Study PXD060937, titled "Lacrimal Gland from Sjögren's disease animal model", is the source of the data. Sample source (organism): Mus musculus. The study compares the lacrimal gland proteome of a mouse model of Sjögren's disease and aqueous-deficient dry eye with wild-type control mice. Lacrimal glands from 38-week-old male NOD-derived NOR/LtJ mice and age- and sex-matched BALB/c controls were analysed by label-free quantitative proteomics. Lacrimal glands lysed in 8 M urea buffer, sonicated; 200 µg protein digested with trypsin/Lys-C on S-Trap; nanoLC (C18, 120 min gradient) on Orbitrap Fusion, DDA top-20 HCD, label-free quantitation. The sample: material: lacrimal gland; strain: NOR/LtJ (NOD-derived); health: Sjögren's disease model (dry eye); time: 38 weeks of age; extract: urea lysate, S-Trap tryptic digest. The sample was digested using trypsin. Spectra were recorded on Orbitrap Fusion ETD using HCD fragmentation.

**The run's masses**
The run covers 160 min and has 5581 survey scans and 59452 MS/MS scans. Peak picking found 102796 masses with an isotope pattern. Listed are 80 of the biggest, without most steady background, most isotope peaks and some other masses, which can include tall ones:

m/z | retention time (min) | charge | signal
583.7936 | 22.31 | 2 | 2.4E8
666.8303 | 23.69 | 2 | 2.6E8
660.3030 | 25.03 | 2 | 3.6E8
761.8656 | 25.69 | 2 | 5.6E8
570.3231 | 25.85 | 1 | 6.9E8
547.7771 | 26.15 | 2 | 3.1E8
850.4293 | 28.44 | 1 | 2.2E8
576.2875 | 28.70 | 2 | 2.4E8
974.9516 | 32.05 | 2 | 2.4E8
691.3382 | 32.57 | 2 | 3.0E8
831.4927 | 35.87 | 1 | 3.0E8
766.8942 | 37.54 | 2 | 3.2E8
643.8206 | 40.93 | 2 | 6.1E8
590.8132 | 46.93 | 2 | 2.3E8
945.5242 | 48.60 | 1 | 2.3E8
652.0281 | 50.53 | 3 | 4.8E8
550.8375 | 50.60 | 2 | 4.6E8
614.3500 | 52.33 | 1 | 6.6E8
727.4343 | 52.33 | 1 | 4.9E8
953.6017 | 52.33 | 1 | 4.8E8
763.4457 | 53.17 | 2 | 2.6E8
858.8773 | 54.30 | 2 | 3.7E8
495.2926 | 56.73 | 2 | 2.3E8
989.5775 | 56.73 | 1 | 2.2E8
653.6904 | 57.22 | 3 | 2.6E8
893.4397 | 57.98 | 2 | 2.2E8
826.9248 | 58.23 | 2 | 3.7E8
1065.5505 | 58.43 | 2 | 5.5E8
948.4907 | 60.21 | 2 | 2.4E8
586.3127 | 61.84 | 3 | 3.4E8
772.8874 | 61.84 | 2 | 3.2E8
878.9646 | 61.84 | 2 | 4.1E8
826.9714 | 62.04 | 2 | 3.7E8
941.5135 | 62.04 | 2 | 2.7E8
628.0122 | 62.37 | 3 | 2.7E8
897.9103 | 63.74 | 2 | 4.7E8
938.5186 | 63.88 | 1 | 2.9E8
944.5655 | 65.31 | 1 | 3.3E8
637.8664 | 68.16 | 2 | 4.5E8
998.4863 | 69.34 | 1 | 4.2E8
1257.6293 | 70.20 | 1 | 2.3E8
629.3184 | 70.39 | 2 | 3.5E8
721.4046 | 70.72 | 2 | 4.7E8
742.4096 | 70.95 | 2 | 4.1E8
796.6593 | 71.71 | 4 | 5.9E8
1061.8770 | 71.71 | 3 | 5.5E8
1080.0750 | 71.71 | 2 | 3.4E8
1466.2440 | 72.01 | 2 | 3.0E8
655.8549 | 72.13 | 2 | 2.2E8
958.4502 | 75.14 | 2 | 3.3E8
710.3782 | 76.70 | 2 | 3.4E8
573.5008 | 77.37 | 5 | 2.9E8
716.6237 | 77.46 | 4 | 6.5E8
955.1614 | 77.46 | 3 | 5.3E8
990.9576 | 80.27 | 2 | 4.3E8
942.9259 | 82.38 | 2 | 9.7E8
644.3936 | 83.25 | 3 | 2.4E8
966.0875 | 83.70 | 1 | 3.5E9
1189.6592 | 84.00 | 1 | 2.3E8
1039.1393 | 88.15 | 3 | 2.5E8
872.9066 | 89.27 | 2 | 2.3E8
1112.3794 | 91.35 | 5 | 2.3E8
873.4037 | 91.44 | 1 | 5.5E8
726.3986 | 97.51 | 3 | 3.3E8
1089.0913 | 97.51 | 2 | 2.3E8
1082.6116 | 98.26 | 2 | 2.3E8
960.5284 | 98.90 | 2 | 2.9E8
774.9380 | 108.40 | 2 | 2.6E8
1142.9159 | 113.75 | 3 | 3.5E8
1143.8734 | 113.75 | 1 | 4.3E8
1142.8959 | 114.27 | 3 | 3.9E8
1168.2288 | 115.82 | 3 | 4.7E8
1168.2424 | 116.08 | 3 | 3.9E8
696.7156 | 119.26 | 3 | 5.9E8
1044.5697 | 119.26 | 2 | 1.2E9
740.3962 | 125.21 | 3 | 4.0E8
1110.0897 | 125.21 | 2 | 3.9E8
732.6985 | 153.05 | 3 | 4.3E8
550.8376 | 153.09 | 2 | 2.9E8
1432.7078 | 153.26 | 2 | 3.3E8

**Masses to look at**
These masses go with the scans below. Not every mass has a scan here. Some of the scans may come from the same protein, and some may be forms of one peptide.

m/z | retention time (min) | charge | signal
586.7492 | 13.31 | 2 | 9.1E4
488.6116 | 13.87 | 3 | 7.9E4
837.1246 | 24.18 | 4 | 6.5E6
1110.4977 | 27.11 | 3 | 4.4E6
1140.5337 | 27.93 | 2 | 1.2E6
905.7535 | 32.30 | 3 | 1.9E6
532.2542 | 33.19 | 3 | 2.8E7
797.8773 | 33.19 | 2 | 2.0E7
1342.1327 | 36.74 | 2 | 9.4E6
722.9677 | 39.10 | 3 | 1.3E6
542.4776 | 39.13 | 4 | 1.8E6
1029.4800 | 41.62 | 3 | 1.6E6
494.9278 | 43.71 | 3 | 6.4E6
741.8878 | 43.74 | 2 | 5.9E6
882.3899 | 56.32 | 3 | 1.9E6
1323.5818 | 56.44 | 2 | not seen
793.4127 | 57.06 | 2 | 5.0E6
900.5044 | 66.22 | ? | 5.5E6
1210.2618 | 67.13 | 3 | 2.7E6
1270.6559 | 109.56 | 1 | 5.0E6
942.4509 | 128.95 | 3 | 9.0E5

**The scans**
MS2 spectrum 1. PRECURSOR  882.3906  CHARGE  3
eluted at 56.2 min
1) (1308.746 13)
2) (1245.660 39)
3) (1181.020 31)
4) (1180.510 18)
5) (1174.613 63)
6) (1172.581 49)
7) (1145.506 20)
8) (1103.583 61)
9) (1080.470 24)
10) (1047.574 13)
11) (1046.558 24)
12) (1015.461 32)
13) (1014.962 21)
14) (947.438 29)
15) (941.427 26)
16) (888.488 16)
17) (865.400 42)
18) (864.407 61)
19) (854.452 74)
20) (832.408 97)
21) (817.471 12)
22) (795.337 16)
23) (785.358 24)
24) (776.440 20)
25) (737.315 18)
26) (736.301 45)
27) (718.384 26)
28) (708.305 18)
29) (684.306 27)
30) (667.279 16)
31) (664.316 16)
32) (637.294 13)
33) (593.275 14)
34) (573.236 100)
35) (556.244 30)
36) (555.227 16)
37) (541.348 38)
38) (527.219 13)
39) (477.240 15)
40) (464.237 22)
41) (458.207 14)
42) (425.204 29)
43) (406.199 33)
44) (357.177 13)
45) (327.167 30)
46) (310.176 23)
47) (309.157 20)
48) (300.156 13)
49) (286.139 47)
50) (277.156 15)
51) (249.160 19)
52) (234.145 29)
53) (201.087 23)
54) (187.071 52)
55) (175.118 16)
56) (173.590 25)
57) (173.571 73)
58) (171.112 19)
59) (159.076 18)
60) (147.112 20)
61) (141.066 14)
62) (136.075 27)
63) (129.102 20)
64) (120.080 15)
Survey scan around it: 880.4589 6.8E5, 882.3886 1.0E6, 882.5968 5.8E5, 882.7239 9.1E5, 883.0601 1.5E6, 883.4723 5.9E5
Peptide: GEVAEMFSYEESNPKDPAAETESK [confident]
From: Signal peptide peptidase (Hm13, Q9D8V0)
Fragment annotation: 832.408 [y8] | 187.071 [b2] | 1172.581 [y11] | 286.139 [b3] | 1015.461 [y18(2+) M+1] | 1181.020 [y21(2+) M+1] | 234.145 [y2] | 947.438 [y9] | 136.075 [immonium Y] | 941.427 [y17(2+)] | 1080.470 [y19(2+)] | 464.237 [y4] | 1014.962 [y18(2+)] | 147.112 [y1] | 129.102 [y1-18] | 1180.510 [y21(2+)] | 159.076 [a2] | 664.316 [y6] | 120.080 [immonium F] | 593.275 [y5] | 300.156 [internal EVA] | 357.177 [b4]

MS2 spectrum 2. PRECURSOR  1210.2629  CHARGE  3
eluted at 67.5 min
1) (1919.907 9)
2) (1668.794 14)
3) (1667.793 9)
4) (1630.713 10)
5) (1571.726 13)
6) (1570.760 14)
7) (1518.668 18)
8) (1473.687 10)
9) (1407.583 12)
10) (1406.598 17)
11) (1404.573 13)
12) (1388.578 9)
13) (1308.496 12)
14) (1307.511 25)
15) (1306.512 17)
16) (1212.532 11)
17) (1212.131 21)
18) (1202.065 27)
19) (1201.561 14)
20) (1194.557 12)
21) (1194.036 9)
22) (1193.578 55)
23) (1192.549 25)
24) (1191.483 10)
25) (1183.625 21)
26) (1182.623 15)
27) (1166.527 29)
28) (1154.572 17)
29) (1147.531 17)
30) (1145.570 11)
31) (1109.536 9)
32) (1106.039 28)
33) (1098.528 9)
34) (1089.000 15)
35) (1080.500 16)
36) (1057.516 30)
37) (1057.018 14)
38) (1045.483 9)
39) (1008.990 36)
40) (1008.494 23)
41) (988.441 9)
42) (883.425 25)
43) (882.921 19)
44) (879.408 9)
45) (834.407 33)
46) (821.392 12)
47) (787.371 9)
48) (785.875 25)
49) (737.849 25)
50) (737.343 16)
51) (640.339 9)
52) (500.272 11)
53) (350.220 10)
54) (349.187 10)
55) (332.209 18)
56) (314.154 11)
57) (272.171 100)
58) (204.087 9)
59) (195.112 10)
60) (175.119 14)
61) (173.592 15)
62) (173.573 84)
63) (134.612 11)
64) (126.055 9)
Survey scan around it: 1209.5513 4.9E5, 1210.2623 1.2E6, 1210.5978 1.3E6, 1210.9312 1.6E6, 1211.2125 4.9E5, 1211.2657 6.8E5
Peptide: ELSGLPSGPSVGSGPPPPPPGPPPPPIPTSSGSDDSASR [possible]
From: a variant or close relative of Adenylyl cyclase-associated protein 1 (Cap1, P40124), if the peptide is right
Fragment annotation: 1193.578 [y25-18(2+)] | 1008.990 [y21(2+) M+1] | 834.407 [y17(2+)] | 1057.516 [y22(2+) M+1] | 737.849 [y15(2+) M+1] | 883.425 [y18(2+) M+1] | 785.875 [y16(2+)] | 1008.494 [y21(2+)] | 882.921 [y18(2+)] | 737.343 [y15(2+)] | 1057.018 [y22(2+)] | 1570.760 [y16] | 175.119 [y1] | 1668.794 [y17 M+1] | 500.272 [b5] | 1145.570 [y24-17(2+)] | 349.187 [internal GPPP] | 1473.687 [y15] | 1667.793 [y17]

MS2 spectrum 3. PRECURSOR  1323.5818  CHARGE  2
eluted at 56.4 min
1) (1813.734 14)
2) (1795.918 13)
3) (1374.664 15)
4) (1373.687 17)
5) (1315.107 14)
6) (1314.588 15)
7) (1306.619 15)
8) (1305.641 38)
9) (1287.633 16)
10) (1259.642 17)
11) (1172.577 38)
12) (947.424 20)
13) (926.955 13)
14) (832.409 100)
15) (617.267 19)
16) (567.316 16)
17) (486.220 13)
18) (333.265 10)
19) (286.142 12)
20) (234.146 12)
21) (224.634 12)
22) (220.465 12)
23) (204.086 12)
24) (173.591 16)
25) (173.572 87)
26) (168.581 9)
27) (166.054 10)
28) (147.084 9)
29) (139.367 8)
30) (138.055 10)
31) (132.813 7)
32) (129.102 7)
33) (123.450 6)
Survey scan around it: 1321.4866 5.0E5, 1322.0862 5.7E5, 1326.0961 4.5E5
Peptide: GEVAEMFSYEESNPKDPAAETESK picked at isotope +1 [probable]
From: Signal peptide peptidase (Hm13, Q9D8V0)
Fragment annotation: 832.409 [y8] | 1172.577 [y11] | 947.424 [y9] | 617.267 [b6] | 1314.588 [precursor-17(2+)] | 1813.734 [b16] | 486.220 [b5] | 234.146 [y2] | 286.142 [b3] | 129.102 [y1-18]

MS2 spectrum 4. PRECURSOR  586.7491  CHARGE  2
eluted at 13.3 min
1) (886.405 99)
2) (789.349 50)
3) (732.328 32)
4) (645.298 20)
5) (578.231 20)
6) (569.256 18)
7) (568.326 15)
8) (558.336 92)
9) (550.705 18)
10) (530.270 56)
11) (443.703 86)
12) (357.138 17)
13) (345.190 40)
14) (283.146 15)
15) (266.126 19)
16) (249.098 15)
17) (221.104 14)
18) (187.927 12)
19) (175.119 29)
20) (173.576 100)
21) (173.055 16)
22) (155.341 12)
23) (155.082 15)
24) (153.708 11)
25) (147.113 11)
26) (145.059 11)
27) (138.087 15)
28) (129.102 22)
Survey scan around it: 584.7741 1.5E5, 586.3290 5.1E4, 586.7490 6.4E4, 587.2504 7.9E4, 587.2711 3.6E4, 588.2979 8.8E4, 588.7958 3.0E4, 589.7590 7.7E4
Peptide: DGNPGSDGQP[Oxidation]GR [likely]
From: Collagen alpha-1(III) chain (Col3a1, P08121), if the peptide is right
Fragment annotation: 886.405 [y9] | 443.703 [y9(2+)] | 530.270 [y5] | 789.349 [y8] | 345.190 [y3] | 732.328 [y7] | 175.119 [y1] | 645.298 [y6] | 578.231 [precursor-17(2+)] | 357.138 [internal PGSD] | 173.055 [b2] | 155.082 [internal PG] | 145.059 [a2]

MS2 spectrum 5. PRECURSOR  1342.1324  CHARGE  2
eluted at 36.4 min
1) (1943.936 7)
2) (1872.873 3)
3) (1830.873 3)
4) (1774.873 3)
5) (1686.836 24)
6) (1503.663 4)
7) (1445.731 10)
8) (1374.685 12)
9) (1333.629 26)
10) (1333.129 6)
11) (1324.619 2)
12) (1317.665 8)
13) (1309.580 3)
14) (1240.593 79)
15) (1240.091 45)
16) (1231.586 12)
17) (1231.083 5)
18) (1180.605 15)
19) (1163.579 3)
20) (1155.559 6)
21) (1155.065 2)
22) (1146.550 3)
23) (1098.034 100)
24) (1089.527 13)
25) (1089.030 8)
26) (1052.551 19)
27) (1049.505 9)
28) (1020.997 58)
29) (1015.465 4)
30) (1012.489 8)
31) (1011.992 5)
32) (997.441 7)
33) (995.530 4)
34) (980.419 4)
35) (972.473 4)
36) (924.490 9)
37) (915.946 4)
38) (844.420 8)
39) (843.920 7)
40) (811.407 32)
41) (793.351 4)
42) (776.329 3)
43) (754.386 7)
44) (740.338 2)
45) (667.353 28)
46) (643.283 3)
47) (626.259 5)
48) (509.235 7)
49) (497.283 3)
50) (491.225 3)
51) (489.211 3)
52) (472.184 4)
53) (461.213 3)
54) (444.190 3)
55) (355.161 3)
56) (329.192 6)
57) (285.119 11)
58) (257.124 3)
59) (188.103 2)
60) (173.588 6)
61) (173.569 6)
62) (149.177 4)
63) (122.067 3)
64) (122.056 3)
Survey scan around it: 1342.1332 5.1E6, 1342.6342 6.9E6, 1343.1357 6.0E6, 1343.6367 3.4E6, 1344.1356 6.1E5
Peptide: GFP[Oxidation]GNPGPP[Oxidation]GSP[Oxidation]GAAGHQGAIGSP[Oxidation]GPAGPR [likely]
From: Collagen alpha-1(III) chain (Col3a1, P08121), if the peptide is right
Fragment annotation: 1098.034 [y25(2+)] | 1240.593 [y28(2+) M+1] | 1020.997 [y23(2+)] | 1240.091 [y28(2+)] | 811.407 [y9] | 667.353 [y7] | 1333.629 [precursor-17(2+)] | 1686.836 [y19] | 1052.551 [y12] | 1180.605 [y13] | 1089.527 [y25-17(2+)] | 1231.586 [y28-17(2+)] | 1374.685 [y15] | 285.119 [internal P[Oxidation]GN] | 1445.731 [y16] | 924.490 [y10] | 1049.505 [y24(2+)] | 1089.030 [y25-18(2+)] | 844.420 [y19(2+) M+1] | 1012.489 [y23-17(2+)] | 1317.665 [y14] | 997.441 [b11] | 509.235 [internal PGPP[Oxidation]GS] | 1943.936 [y22] | 754.386 [y8] | 843.920 [y19(2+)] | 329.192 [y3] | 1333.129 [precursor-18(2+)] | 1155.559 [y26(2+) M+1] | 1231.083 [y28-18(2+)] | 626.259 [b7-17] | 1011.992 [y23-18(2+)] | 980.419 [b11-17] | 972.473 [y22(2+)] | 915.946 [y21(2+)] | 995.530 [y11] | 1503.663 [b17] | 472.184 [b5-17] | 643.283 [b7] | 489.211 [b5] | 355.161 [internal PP[Oxidation]GS] | 1146.550 [y26-17(2+)] | 1872.873 [b21] | 1163.579 [y13-17] | 461.213 [a5] | 1309.580 [b15] | 1830.873 [y21] | 497.283 [y5] | 257.124 [internal QGA] | 740.338 [b8] | 1155.065 [y26(2+)]

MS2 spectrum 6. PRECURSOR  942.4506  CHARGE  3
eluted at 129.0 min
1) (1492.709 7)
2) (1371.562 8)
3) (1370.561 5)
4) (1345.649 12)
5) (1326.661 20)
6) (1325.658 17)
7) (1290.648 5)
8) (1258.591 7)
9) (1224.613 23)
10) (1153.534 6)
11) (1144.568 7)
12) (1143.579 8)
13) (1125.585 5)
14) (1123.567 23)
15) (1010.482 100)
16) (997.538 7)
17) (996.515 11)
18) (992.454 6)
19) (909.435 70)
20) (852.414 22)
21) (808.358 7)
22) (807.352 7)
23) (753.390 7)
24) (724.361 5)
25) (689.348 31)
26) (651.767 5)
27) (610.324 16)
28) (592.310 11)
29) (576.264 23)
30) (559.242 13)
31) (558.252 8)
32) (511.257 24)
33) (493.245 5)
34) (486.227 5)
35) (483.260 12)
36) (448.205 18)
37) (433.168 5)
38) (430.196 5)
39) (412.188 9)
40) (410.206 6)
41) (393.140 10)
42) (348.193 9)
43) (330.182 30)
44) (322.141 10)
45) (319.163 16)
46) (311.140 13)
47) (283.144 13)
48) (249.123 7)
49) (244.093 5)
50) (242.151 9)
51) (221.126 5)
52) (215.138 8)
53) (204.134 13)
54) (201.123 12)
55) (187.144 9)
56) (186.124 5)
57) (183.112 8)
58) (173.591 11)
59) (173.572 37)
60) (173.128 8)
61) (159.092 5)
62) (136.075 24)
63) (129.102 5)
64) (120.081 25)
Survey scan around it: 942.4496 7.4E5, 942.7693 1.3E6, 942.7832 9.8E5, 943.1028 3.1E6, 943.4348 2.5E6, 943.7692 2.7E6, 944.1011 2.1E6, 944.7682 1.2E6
Peptide: VTFYVLENGQC[Methylthio]SLTTITGYLQEDGK [confident]
From: Predicted gene 5938 (Gm5938, A2AEN9)
Fragment annotation: 1010.482 [y9] | 909.435 [y8] | 689.348 [y6] | 330.182 [b3-18] | 120.081 [immonium F] | 136.075 [immonium Y] | 511.257 [b4] | 1123.567 [y10] | 1224.613 [y11] | 576.264 [y5] | 852.414 [y7] | 1326.661 [y12 M+1] | 448.205 [y4] | 1325.658 [y12] | 319.163 [y3] | 610.324 [b5] | 283.144 [internal FY-28] | 559.242 [y5-17] | 204.134 [y2] | 311.140 [internal FY] | 201.123 [b2] | 483.260 [a4] | 592.310 [b5-18] | 322.141 [internal TGY] | 187.144 [internal LT-28] | 412.188 [internal TFY] | 348.193 [b3] | 242.151 [internal LQ] | 173.128 [a2] | 183.112 [b2-18] | 558.252 [y5-18] | 215.138 [internal LT] | 249.123 [internal TF] | 410.206 [internal FYV] | 493.245 [b4-18] | 430.196 [y4-18] | 129.102 [y1-18] | 244.093 [internal EN] | 186.124 [y2-18]

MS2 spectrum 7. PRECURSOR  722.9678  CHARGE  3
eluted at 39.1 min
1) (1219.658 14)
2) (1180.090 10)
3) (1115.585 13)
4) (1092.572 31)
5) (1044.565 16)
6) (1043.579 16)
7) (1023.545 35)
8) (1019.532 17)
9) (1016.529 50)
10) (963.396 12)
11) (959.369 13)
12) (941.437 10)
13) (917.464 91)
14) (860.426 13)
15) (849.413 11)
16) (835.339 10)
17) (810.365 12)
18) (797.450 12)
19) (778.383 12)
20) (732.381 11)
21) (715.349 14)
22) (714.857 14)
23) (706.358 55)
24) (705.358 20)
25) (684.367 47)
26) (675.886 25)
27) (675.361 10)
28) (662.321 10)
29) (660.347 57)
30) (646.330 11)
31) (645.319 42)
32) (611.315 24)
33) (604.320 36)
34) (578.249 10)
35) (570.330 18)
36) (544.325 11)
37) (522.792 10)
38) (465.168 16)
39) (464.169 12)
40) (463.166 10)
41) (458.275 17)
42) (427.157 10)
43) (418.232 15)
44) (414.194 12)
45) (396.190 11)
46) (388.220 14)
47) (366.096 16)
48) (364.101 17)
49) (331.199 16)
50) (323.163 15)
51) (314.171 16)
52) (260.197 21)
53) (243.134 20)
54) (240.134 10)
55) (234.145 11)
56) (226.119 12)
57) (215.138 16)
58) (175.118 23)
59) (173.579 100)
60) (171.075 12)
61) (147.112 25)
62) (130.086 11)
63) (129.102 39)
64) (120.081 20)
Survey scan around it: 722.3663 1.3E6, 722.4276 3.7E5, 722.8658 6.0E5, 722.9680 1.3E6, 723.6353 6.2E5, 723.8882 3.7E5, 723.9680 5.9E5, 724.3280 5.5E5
Peptide: LEAVSHTSDMHC[Methylthio]GYGDSPSK [probable]
From: Adenylyl cyclase-associated protein 1 (Cap1, P40124)
Fragment annotation: 129.102 [y1-18] | 147.112 [y1] | 243.134 [b2] | 331.199 [y3] | 215.138 [a2] | 314.171 [b3] | 418.232 [y4] | 959.369 [y9] | 810.365 [y8] | 234.145 [y2] | 130.086 [y1-17]

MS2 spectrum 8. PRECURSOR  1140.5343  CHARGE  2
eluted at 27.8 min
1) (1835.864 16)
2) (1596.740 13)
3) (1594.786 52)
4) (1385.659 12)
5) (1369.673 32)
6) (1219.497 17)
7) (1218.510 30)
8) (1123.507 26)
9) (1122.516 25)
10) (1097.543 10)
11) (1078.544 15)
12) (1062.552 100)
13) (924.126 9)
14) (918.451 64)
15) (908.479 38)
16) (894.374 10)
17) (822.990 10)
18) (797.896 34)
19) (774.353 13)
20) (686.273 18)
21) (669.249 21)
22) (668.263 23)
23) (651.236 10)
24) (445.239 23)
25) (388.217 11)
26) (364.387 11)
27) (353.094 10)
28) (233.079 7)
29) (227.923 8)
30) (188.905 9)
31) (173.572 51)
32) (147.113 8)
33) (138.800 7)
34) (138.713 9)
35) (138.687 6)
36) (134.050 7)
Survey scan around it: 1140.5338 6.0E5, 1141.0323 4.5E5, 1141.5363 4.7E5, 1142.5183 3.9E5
Peptide: GENGSP[Oxidation]GAPGAP[Oxidation]GHPGPP[Oxidation]GPVGPSGK [unlikely]
From: Collagen alpha-1(III) chain (Col3a1, P08121), if the peptide is right
Fragment annotation: 1062.552 [y12] | 918.451 [y21(2+)] | 1594.786 [y18] | 908.479 [y10] | 797.896 [y18(2+)] | 1369.673 [y15] | 1218.510 [b14] | 668.263 [b8-18] | 445.239 [y5] | 669.249 [b8-17] | 686.273 [b8] | 388.217 [y4] | 147.113 [y1]

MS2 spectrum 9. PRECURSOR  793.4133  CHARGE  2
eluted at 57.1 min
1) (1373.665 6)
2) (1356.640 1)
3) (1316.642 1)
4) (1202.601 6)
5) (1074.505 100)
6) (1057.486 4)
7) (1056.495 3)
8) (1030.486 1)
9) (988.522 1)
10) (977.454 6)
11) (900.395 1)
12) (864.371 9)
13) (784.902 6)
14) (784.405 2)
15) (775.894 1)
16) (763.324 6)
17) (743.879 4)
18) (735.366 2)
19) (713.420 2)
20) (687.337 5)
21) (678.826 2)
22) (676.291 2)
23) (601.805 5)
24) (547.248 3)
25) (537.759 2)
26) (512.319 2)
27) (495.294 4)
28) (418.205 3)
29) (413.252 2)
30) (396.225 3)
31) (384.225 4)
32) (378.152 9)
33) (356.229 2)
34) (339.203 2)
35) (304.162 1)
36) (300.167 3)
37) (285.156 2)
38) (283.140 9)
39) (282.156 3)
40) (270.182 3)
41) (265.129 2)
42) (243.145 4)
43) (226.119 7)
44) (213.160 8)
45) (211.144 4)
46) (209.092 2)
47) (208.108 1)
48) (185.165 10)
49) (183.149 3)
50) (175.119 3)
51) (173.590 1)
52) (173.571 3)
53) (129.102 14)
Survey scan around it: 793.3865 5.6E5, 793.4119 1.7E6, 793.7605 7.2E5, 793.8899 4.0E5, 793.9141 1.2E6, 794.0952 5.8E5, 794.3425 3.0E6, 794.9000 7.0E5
Peptide: VLGNKPLTSEENER [confident]
From: Predicted gene 5938 (Gm5938, A2AEN9)
Fragment annotation: 1074.505 [y9] | 185.165 [a2] | 864.371 [y7] | 213.160 [b2] | 784.902 [precursor-17(2+)] | 1373.665 [y12] | 763.324 [y6] | 977.454 [y8] | 1202.601 [y10] | 601.805 [y10(2+)] | 687.337 [y12(2+)] | 495.294 [b5-17] | 211.144 [internal PL] | 1057.486 [y9-17] | 743.879 [y13(2+)] | 384.225 [b4] | 243.145 [internal NK] | 175.119 [y1] | 547.248 [y4] | 1056.495 [y9-18] | 300.167 [internal GNK] | 418.205 [y3] | 183.149 [internal PL-28] | 270.182 [b3] | 512.319 [b5] | 285.156 [internal LGN] | 413.252 [internal LGNK] | 678.826 [y12-17(2+)] | 537.759 [y9(2+)] | 784.405 [precursor-18(2+)] | 735.366 [y13-17(2+)] | 676.291 [y5] | 356.229 [a4] | 1356.640 [y12-17] | 304.162 [y2] | 1316.642 [y11]

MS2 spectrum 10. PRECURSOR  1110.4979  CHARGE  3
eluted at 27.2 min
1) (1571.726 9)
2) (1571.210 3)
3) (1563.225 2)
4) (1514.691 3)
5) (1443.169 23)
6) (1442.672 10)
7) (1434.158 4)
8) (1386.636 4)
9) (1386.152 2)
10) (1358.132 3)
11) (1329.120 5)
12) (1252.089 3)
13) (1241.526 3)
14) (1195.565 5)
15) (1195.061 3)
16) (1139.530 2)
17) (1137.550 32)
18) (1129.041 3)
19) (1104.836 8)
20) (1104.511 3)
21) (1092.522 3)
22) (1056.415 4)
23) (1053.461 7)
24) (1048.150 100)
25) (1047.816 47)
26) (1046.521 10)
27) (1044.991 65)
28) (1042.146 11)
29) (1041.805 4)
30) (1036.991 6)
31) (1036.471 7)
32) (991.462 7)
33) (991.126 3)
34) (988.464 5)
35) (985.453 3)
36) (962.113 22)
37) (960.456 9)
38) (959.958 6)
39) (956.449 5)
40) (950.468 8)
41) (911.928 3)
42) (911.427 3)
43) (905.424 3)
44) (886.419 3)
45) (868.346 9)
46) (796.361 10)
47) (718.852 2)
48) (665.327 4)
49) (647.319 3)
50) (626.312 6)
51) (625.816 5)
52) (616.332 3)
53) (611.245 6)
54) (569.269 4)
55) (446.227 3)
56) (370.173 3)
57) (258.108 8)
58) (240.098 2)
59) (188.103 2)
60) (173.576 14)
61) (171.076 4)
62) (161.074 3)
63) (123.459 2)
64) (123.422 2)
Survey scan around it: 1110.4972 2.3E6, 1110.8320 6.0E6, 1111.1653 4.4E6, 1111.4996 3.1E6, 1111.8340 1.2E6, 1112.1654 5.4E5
Peptide: GMP[Oxidation]GSP[Oxidation]GGPGNDGKP[Oxidation]GPP[Oxidation]GSQGESGRP[Oxidation]GPP[Oxidation]GPSGPR [unlikely]
From: Collagen alpha-1(III) chain (Col3a1, P08121), if the peptide is right
Fragment annotation: 1048.150 [y34(3+) M+1] | 1044.991 [y22(2+)] | 1047.816 [y34(3+)] | 1137.550 [y24(2+)] | 1443.169 [y31(2+) M+1] | 1442.672 [y31(2+)] | 960.456 [y20(2+) M+1] | 1104.836 [precursor-17(3+)] | 950.468 [y10] | 258.108 [internal P[Oxidation]GS] | 1036.471 [y22-17(2+)] | 959.958 [y20(2+)] | 626.312 [y13(2+) M+1] | 1329.120 [y28(2+)] | 988.464 [y21(2+)] | 625.816 [y13(2+)] | 1195.565 [y25(2+) M+1] | 665.327 [y7-18] | 569.269 [internal PGNDGK] | 1434.158 [y31-17(2+)] | 1056.415 [b12] | 1571.210 [y34(2+)] | 911.928 [y19(2+) M+1] | 1514.691 [y33(2+)] | 1252.089 [y26(2+)] | 1241.526 [b14] | 1104.511 [precursor-18(3+)] | 1195.061 [y25(2+)] | 1129.041 [y24-17(2+)] | 911.427 [y19(2+)] | 161.074 [a2] | 718.852 [y15(2+)] | 240.098 [internal P[Oxidation]GS-18] | 1386.152 [y30(2+)]

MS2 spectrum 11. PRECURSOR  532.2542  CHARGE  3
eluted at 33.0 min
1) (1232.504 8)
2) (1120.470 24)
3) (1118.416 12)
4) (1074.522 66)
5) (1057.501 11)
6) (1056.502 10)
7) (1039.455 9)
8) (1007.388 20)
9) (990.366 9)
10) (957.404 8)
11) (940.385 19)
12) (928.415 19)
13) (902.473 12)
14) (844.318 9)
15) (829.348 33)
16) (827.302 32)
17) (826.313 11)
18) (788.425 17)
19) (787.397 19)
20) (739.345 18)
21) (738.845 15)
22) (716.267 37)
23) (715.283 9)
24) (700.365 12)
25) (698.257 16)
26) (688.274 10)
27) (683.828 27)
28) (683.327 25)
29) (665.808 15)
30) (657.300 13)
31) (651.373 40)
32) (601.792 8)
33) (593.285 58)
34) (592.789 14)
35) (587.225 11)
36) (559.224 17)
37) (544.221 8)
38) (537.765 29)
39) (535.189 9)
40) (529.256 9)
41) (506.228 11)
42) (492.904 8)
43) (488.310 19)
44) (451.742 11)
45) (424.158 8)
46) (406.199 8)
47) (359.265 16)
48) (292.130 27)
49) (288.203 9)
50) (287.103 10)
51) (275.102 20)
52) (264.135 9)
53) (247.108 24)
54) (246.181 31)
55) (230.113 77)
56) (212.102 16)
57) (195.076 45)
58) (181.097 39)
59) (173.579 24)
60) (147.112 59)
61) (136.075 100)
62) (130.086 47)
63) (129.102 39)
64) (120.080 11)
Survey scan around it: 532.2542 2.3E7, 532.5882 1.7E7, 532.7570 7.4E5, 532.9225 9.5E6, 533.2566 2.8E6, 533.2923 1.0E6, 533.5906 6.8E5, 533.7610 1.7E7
Peptide: TQYQGDNHYELVK [confident]
From: Predicted gene 5938 (Gm5938, A2AEN9)
Fragment annotation: 136.075 [immonium Y] | 230.113 [b2] | 1074.522 [y9] | 147.112 [y1] | 593.285 [y10-17(2+)] | 130.086 [y1-17] | 651.373 [y5] | 129.102 [y1-18] | 246.181 [y2] | 537.765 [y9(2+)] | 683.828 [y11(2+) M+1] | 292.130 [internal QY] | 683.327 [y11(2+)] | 488.310 [y4] | 739.345 [y12-17(2+) M+1] | 788.425 [y6] | 359.265 [y3] | 212.102 [b2-18] | 738.845 [y12-17(2+)] | 592.789 [y10-18(2+)] | 902.473 [y7] | 1057.501 [y9-17] | 451.742 [y7(2+)] | 1056.502 [y9-18] | 264.135 [internal QY-28] | 529.256 [y9-17(2+)] | 406.199 [internal YEL] | 424.158 [internal GDNH] | 601.792 [y10(2+)]

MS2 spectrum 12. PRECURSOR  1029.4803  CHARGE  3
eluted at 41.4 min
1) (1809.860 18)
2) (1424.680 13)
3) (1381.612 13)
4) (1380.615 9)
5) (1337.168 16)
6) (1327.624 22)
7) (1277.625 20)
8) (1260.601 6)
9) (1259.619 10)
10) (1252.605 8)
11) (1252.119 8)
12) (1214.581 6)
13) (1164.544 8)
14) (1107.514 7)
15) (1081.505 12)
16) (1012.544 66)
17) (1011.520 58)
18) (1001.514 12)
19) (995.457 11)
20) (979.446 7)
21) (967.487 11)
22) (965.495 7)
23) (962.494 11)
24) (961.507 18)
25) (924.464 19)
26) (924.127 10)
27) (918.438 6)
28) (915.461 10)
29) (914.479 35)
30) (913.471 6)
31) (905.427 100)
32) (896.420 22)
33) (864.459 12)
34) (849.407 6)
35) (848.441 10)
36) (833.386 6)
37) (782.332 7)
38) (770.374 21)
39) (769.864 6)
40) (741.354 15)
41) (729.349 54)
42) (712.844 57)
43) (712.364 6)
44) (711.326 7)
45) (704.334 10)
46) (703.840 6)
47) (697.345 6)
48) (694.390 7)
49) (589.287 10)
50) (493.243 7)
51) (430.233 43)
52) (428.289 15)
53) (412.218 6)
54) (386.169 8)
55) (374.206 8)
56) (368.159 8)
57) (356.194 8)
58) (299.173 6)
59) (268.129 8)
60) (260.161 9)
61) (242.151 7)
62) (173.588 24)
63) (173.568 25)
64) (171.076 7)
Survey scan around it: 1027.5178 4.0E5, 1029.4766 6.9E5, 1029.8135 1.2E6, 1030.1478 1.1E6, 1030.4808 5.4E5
Peptide: GDSGPP[Oxidation]GPQGLQGIP[Oxidation]GTGGPP[Oxidation]GENGKP[Oxidation]GEP[Oxidation]GP[Oxidation]K [unlikely]
From: Collagen alpha-1(III) chain (Col3a1, P08121), if the peptide is right
Fragment annotation: 905.427 [y19(2+)] | 712.844 [y14(2+)] | 729.349 [y7] | 430.233 [y4] | 914.479 [y9] | 1327.624 [y13] | 896.420 [y19-18(2+)] | 1277.625 [b14] | 1809.860 [y19] | 1337.168 [y28(2+)] | 741.354 [y15(2+)] | 1424.680 [y14] | 704.334 [y14-17(2+)] | 1259.619 [b14-18] | 260.161 [y2] | 1252.119 [y26(2+)] | 1164.544 [b13] | 356.194 [internal GLQG] | 268.129 [internal GPP[Oxidation]] | 386.169 [internal P[Oxidation]GTGG] | 1107.514 [b12] | 171.076 [internal P[Oxidation]G] | 979.446 [b11] | 493.243 [internal PP[Oxidation]GPQ] | 242.151 [y2-18] | 1260.601 [b14-17] | 299.173 [y3-18] | 1214.581 [y12] | 769.864 [y16(2+)] | 703.840 [y14-18(2+)]

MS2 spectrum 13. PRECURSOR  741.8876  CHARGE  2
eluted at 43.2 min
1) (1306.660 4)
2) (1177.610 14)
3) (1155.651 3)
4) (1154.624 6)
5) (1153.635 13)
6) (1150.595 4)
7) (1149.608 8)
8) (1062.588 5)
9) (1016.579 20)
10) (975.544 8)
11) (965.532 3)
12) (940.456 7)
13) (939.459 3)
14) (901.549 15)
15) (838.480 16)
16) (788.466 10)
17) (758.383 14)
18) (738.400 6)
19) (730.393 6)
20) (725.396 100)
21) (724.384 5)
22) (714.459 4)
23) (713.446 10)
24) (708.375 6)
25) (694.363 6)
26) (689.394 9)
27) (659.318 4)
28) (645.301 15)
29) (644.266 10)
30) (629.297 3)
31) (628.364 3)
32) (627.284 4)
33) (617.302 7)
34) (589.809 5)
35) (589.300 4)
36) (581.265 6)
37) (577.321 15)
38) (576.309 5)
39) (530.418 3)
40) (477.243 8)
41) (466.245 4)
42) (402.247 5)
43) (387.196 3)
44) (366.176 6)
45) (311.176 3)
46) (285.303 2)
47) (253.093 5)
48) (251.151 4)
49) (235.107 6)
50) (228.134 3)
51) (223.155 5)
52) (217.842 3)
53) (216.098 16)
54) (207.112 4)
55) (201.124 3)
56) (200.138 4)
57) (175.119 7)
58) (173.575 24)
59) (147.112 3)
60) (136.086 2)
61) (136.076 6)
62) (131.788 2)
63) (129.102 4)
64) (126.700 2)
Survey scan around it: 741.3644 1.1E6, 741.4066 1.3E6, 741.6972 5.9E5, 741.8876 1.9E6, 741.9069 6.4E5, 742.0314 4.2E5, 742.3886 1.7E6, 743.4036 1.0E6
Peptide: YAVSSHIPPENIR [confident]
From: Predicted gene 5938 (Gm5938, A2AEN9)
Fragment annotation: 725.396 [y6] | 838.480 [y7] | 645.301 [b6] | 758.383 [b7] | 1149.608 [y10] | 975.544 [y8] | 617.302 [a6] | 175.119 [y1] | 708.375 [y6-17] | 730.393 [a7] | 235.107 [b2] | 136.076 [immonium Y] | 1062.588 [y9] | 402.247 [y3] | 207.112 [a2] | 627.284 [b6-18]
Probable co-eluting peptide: SQIHDIVLVGGSTR/2 at m/z 741.41, with 216.098 [b2] | 466.245 [b4] | 477.243 [y5] | 576.309 [y6] | 581.265 [b5] | 689.394 [y7] | 788.466 [y8] | 901.549 [y9] | 1016.579 [y10] | 1153.635 [y11]

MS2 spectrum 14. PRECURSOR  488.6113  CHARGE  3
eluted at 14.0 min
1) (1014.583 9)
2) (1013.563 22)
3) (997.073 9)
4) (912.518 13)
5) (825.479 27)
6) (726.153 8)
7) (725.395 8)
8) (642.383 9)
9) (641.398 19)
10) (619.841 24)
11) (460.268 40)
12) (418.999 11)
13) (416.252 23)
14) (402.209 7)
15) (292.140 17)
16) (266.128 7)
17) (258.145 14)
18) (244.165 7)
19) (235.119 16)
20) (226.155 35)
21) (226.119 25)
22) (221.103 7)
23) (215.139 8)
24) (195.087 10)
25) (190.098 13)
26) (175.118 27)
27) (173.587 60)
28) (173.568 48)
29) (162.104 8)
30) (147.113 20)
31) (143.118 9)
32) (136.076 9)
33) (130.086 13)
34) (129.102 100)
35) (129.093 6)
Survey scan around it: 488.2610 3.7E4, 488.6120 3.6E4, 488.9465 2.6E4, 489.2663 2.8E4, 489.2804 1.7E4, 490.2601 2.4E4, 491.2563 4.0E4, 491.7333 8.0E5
Peptide: PKPQTSPSPKPATK [confident]
From: Adenylyl cyclase-associated protein 1 (Cap1, P40124)
Fragment annotation: 129.102 [y1-18] | 226.155 [b2] | 825.479 [y8] | 619.841 [y12(2+)] | 416.252 [y4] | 1013.563 [y10] | 147.113 [y1] | 641.398 [y6] | 130.086 [y1-17] | 912.518 [y9]

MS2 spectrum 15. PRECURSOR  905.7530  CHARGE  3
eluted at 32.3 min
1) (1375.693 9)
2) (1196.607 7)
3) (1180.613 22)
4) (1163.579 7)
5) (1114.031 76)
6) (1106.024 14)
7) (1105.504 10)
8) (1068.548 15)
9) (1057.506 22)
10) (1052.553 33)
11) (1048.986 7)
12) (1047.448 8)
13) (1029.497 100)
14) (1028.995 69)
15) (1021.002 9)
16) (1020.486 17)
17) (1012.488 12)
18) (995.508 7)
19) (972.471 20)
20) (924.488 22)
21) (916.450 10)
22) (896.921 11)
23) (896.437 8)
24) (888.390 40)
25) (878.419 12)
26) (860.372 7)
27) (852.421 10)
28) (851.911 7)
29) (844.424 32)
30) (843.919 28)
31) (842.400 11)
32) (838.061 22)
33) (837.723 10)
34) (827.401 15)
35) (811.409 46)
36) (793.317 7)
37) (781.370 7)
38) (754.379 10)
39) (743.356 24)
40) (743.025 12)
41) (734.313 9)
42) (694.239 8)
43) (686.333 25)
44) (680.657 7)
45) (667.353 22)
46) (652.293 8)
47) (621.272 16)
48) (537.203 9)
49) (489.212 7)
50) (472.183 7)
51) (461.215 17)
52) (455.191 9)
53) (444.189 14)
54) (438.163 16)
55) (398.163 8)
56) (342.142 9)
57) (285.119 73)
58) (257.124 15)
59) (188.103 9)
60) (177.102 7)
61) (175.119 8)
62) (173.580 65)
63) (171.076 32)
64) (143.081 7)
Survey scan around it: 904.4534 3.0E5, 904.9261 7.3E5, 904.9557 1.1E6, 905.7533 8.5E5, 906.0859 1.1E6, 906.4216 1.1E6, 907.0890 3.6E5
Peptide: GFP[Oxidation]GNP[Oxidation]GP[Oxidation]P[Oxidation]GSP[Oxidation]GAAGHQGAIGSP[Oxidation]GPAGPR [unlikely]
From: Collagen alpha-1(III) chain (Col3a1, P08121), if the peptide is right
Fragment annotation: 1029.497 [y23(2+) M+1] | 1114.031 [y25(2+)] | 285.119 [internal P[Oxidation]GN] | 1028.995 [y23(2+)] | 811.409 [y9] | 1052.553 [y12] | 844.424 [y19(2+) M+1] | 843.919 [y19(2+)] | 924.488 [y10] | 838.061 [y28(3+) M+1] | 1180.613 [y13] | 1057.506 [y24(2+)] | 667.353 [y7] | 972.471 [y22(2+)] | 461.215 [a5] | 1020.486 [y23-17(2+)] | 257.124 [internal QGA] | 754.379 [y8] | 1105.504 [y25-17(2+)] | 837.723 [y28(3+)] | 342.142 [internal GNP[Oxidation]G] | 455.191 [internal P[Oxidation]GNP[Oxidation]G] | 175.119 [y1] | 472.183 [b5-17] | 489.212 [b5] | 1048.986 [y24-17(2+)] | 177.102 [a2] | 1163.579 [y13-17]

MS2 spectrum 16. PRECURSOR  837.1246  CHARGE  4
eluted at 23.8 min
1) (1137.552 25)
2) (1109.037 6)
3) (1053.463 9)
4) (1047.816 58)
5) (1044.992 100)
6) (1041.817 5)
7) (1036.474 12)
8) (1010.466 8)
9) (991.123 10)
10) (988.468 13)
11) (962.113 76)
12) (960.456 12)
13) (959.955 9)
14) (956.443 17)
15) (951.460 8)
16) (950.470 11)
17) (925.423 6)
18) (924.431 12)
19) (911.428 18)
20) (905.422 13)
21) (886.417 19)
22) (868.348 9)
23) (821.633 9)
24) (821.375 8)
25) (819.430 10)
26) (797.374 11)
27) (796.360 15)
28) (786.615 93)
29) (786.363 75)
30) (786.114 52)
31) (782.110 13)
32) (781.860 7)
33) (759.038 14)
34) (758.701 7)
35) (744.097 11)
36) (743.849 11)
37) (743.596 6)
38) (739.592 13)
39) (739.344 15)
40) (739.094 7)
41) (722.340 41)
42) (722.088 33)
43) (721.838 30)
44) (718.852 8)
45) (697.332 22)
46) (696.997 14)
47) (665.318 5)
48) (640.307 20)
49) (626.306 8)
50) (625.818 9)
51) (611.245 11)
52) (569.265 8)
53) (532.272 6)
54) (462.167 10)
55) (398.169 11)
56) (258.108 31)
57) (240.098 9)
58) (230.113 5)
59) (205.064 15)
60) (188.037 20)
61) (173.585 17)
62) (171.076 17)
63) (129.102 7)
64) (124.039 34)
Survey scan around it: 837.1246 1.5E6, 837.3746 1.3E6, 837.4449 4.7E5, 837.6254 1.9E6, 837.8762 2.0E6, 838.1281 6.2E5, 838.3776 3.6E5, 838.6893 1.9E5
Peptide: GM[Oxidation]P[Oxidation]GSP[Oxidation]GGPGNDGKP[Oxidation]GPP[Oxidation]GSQGESGRP[Oxidation]GPP[Oxidation]GPSGPR [unlikely]; else GM[Oxidation]P[Oxidation]GSPGGP[Oxidation]GNDGKP[Oxidation]GPP[Oxidation]GSQGESGRP[Oxidation]GPP[Oxidation]GPSGPR [unlikely]
These differ only in where the modification sits.
From: Collagen alpha-1(III) chain (Col3a1, P08121), if the peptide is right
Fragment annotation (best match): 1044.992 [y22(2+)] | 786.615 [y34(4+) M+2] | 962.113 [y31(3+)] | 786.363 [y34(4+) M+1] | 1047.816 [y34(3+)] | 786.114 [y34(4+)] | 258.108 [internal P[Oxidation]GS] | 1137.552 [y24(2+)] | 697.332 [y22(3+) M+1] | 640.307 [y20(3+)] | 886.417 [y28(3+)] | 911.428 [y19(2+)] | 205.064 [b2] | 696.997 [y22(3+)] | 759.038 [y24(3+) M+1] | 988.468 [y21(2+)] | 905.422 [y29(3+)] | 960.456 [y20(2+) M+1] | 924.431 [y30(3+)] | 1036.474 [y22-17(2+)] | 950.470 [y10] | 398.169 [b5-64] | 991.123 [y32(3+)] | 462.167 [b5] | 240.098 [internal P[Oxidation]GS-18] | 625.818 [y13(2+)] | 959.955 [y20(2+)] | 718.852 [y15(2+)] | 569.265 [internal PGNDGK] | 758.701 [y24(3+)] | 1109.037 [y23(2+)]

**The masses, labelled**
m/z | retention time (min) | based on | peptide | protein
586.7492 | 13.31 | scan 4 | DGNPGSDGQP[Oxidation]GR (uncertain) | Col3a1, if the peptide is right
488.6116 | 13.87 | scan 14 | PKPQTSPSPKPATK | Cap1
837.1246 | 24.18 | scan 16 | GM[Oxidation]P[Oxidation]GSP[Oxidation]GGPGNDGKP[Oxidation]GPP[Oxidation]GSQGESGRP[Oxidation]GPP[Oxidation]GPSGPR (only a guess) | Col3a1, if the peptide is right
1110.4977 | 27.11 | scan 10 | GMP[Oxidation]GSP[Oxidation]GGPGNDGKP[Oxidation]GPP[Oxidation]GSQGESGRP[Oxidation]GPP[Oxidation]GPSGPR (only a guess) | Col3a1, if the peptide is right
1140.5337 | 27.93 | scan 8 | GENGSP[Oxidation]GAPGAP[Oxidation]GHPGPP[Oxidation]GPVGPSGK (only a guess) | Col3a1, if the peptide is right
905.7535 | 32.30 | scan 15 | GFP[Oxidation]GNP[Oxidation]GP[Oxidation]P[Oxidation]GSP[Oxidation]GAAGHQGAIGSP[Oxidation]GPAGPR (only a guess) | Col3a1, if the peptide is right
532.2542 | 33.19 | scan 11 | TQYQGDNHYELVK | Predicted gene 5938 (A2AEN9)
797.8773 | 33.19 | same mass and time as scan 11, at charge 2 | TQYQGDNHYELVK | Predicted gene 5938 (A2AEN9)
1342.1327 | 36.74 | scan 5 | GFP[Oxidation]GNPGPP[Oxidation]GSP[Oxidation]GAAGHQGAIGSP[Oxidation]GPAGPR (uncertain) | Col3a1, if the peptide is right
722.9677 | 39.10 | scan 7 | LEAVSHTSDMHC[Methylthio]GYGDSPSK | Cap1
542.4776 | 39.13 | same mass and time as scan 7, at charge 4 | LEAVSHTSDMHC[Methylthio]GYGDSPSK | Cap1
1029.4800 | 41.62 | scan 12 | GDSGPP[Oxidation]GPQGLQGIP[Oxidation]GTGGPP[Oxidation]GENGKP[Oxidation]GEP[Oxidation]GP[Oxidation]K (only a guess) | Col3a1, if the peptide is right
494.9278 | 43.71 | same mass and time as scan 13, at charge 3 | YAVSSHIPPENIR | Predicted gene 5938 (A2AEN9)
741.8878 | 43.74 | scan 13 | YAVSSHIPPENIR | Predicted gene 5938 (A2AEN9)
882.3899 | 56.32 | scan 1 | GEVAEMFSYEESNPKDPAAETESK | Hm13
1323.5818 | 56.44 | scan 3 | GEVAEMFSYEESNPKDPAAETESK picked at isotope +1 | Hm13
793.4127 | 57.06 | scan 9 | VLGNKPLTSEENER | Predicted gene 5938 (A2AEN9)
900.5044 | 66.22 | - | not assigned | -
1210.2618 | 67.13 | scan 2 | ELSGLPSGPSVGSGPPPPPPGPPPPPIPTSSGSDDSASR (uncertain) | a variant or close relative of Cap1, if the peptide is right
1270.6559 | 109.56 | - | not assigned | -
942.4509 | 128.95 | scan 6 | VTFYVLENGQC[Methylthio]SLTTITGYLQEDGK | Predicted gene 5938 (A2AEN9)

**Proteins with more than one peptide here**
- Scans 6, 9, 11 and 13: 4 peptides of Predicted gene 5938 (Gm5938, A2AEN9). These scans cover residues 59-83, 87-99, 124-137 and 141-153 of its 163 residues.
- Scans 7 and 14: 2 peptides of Adenylyl cyclase-associated protein 1 (Cap1, P40124). These scans cover residues 18-37 and 302-315 of its 474 residues. Scan 2 may belong here too.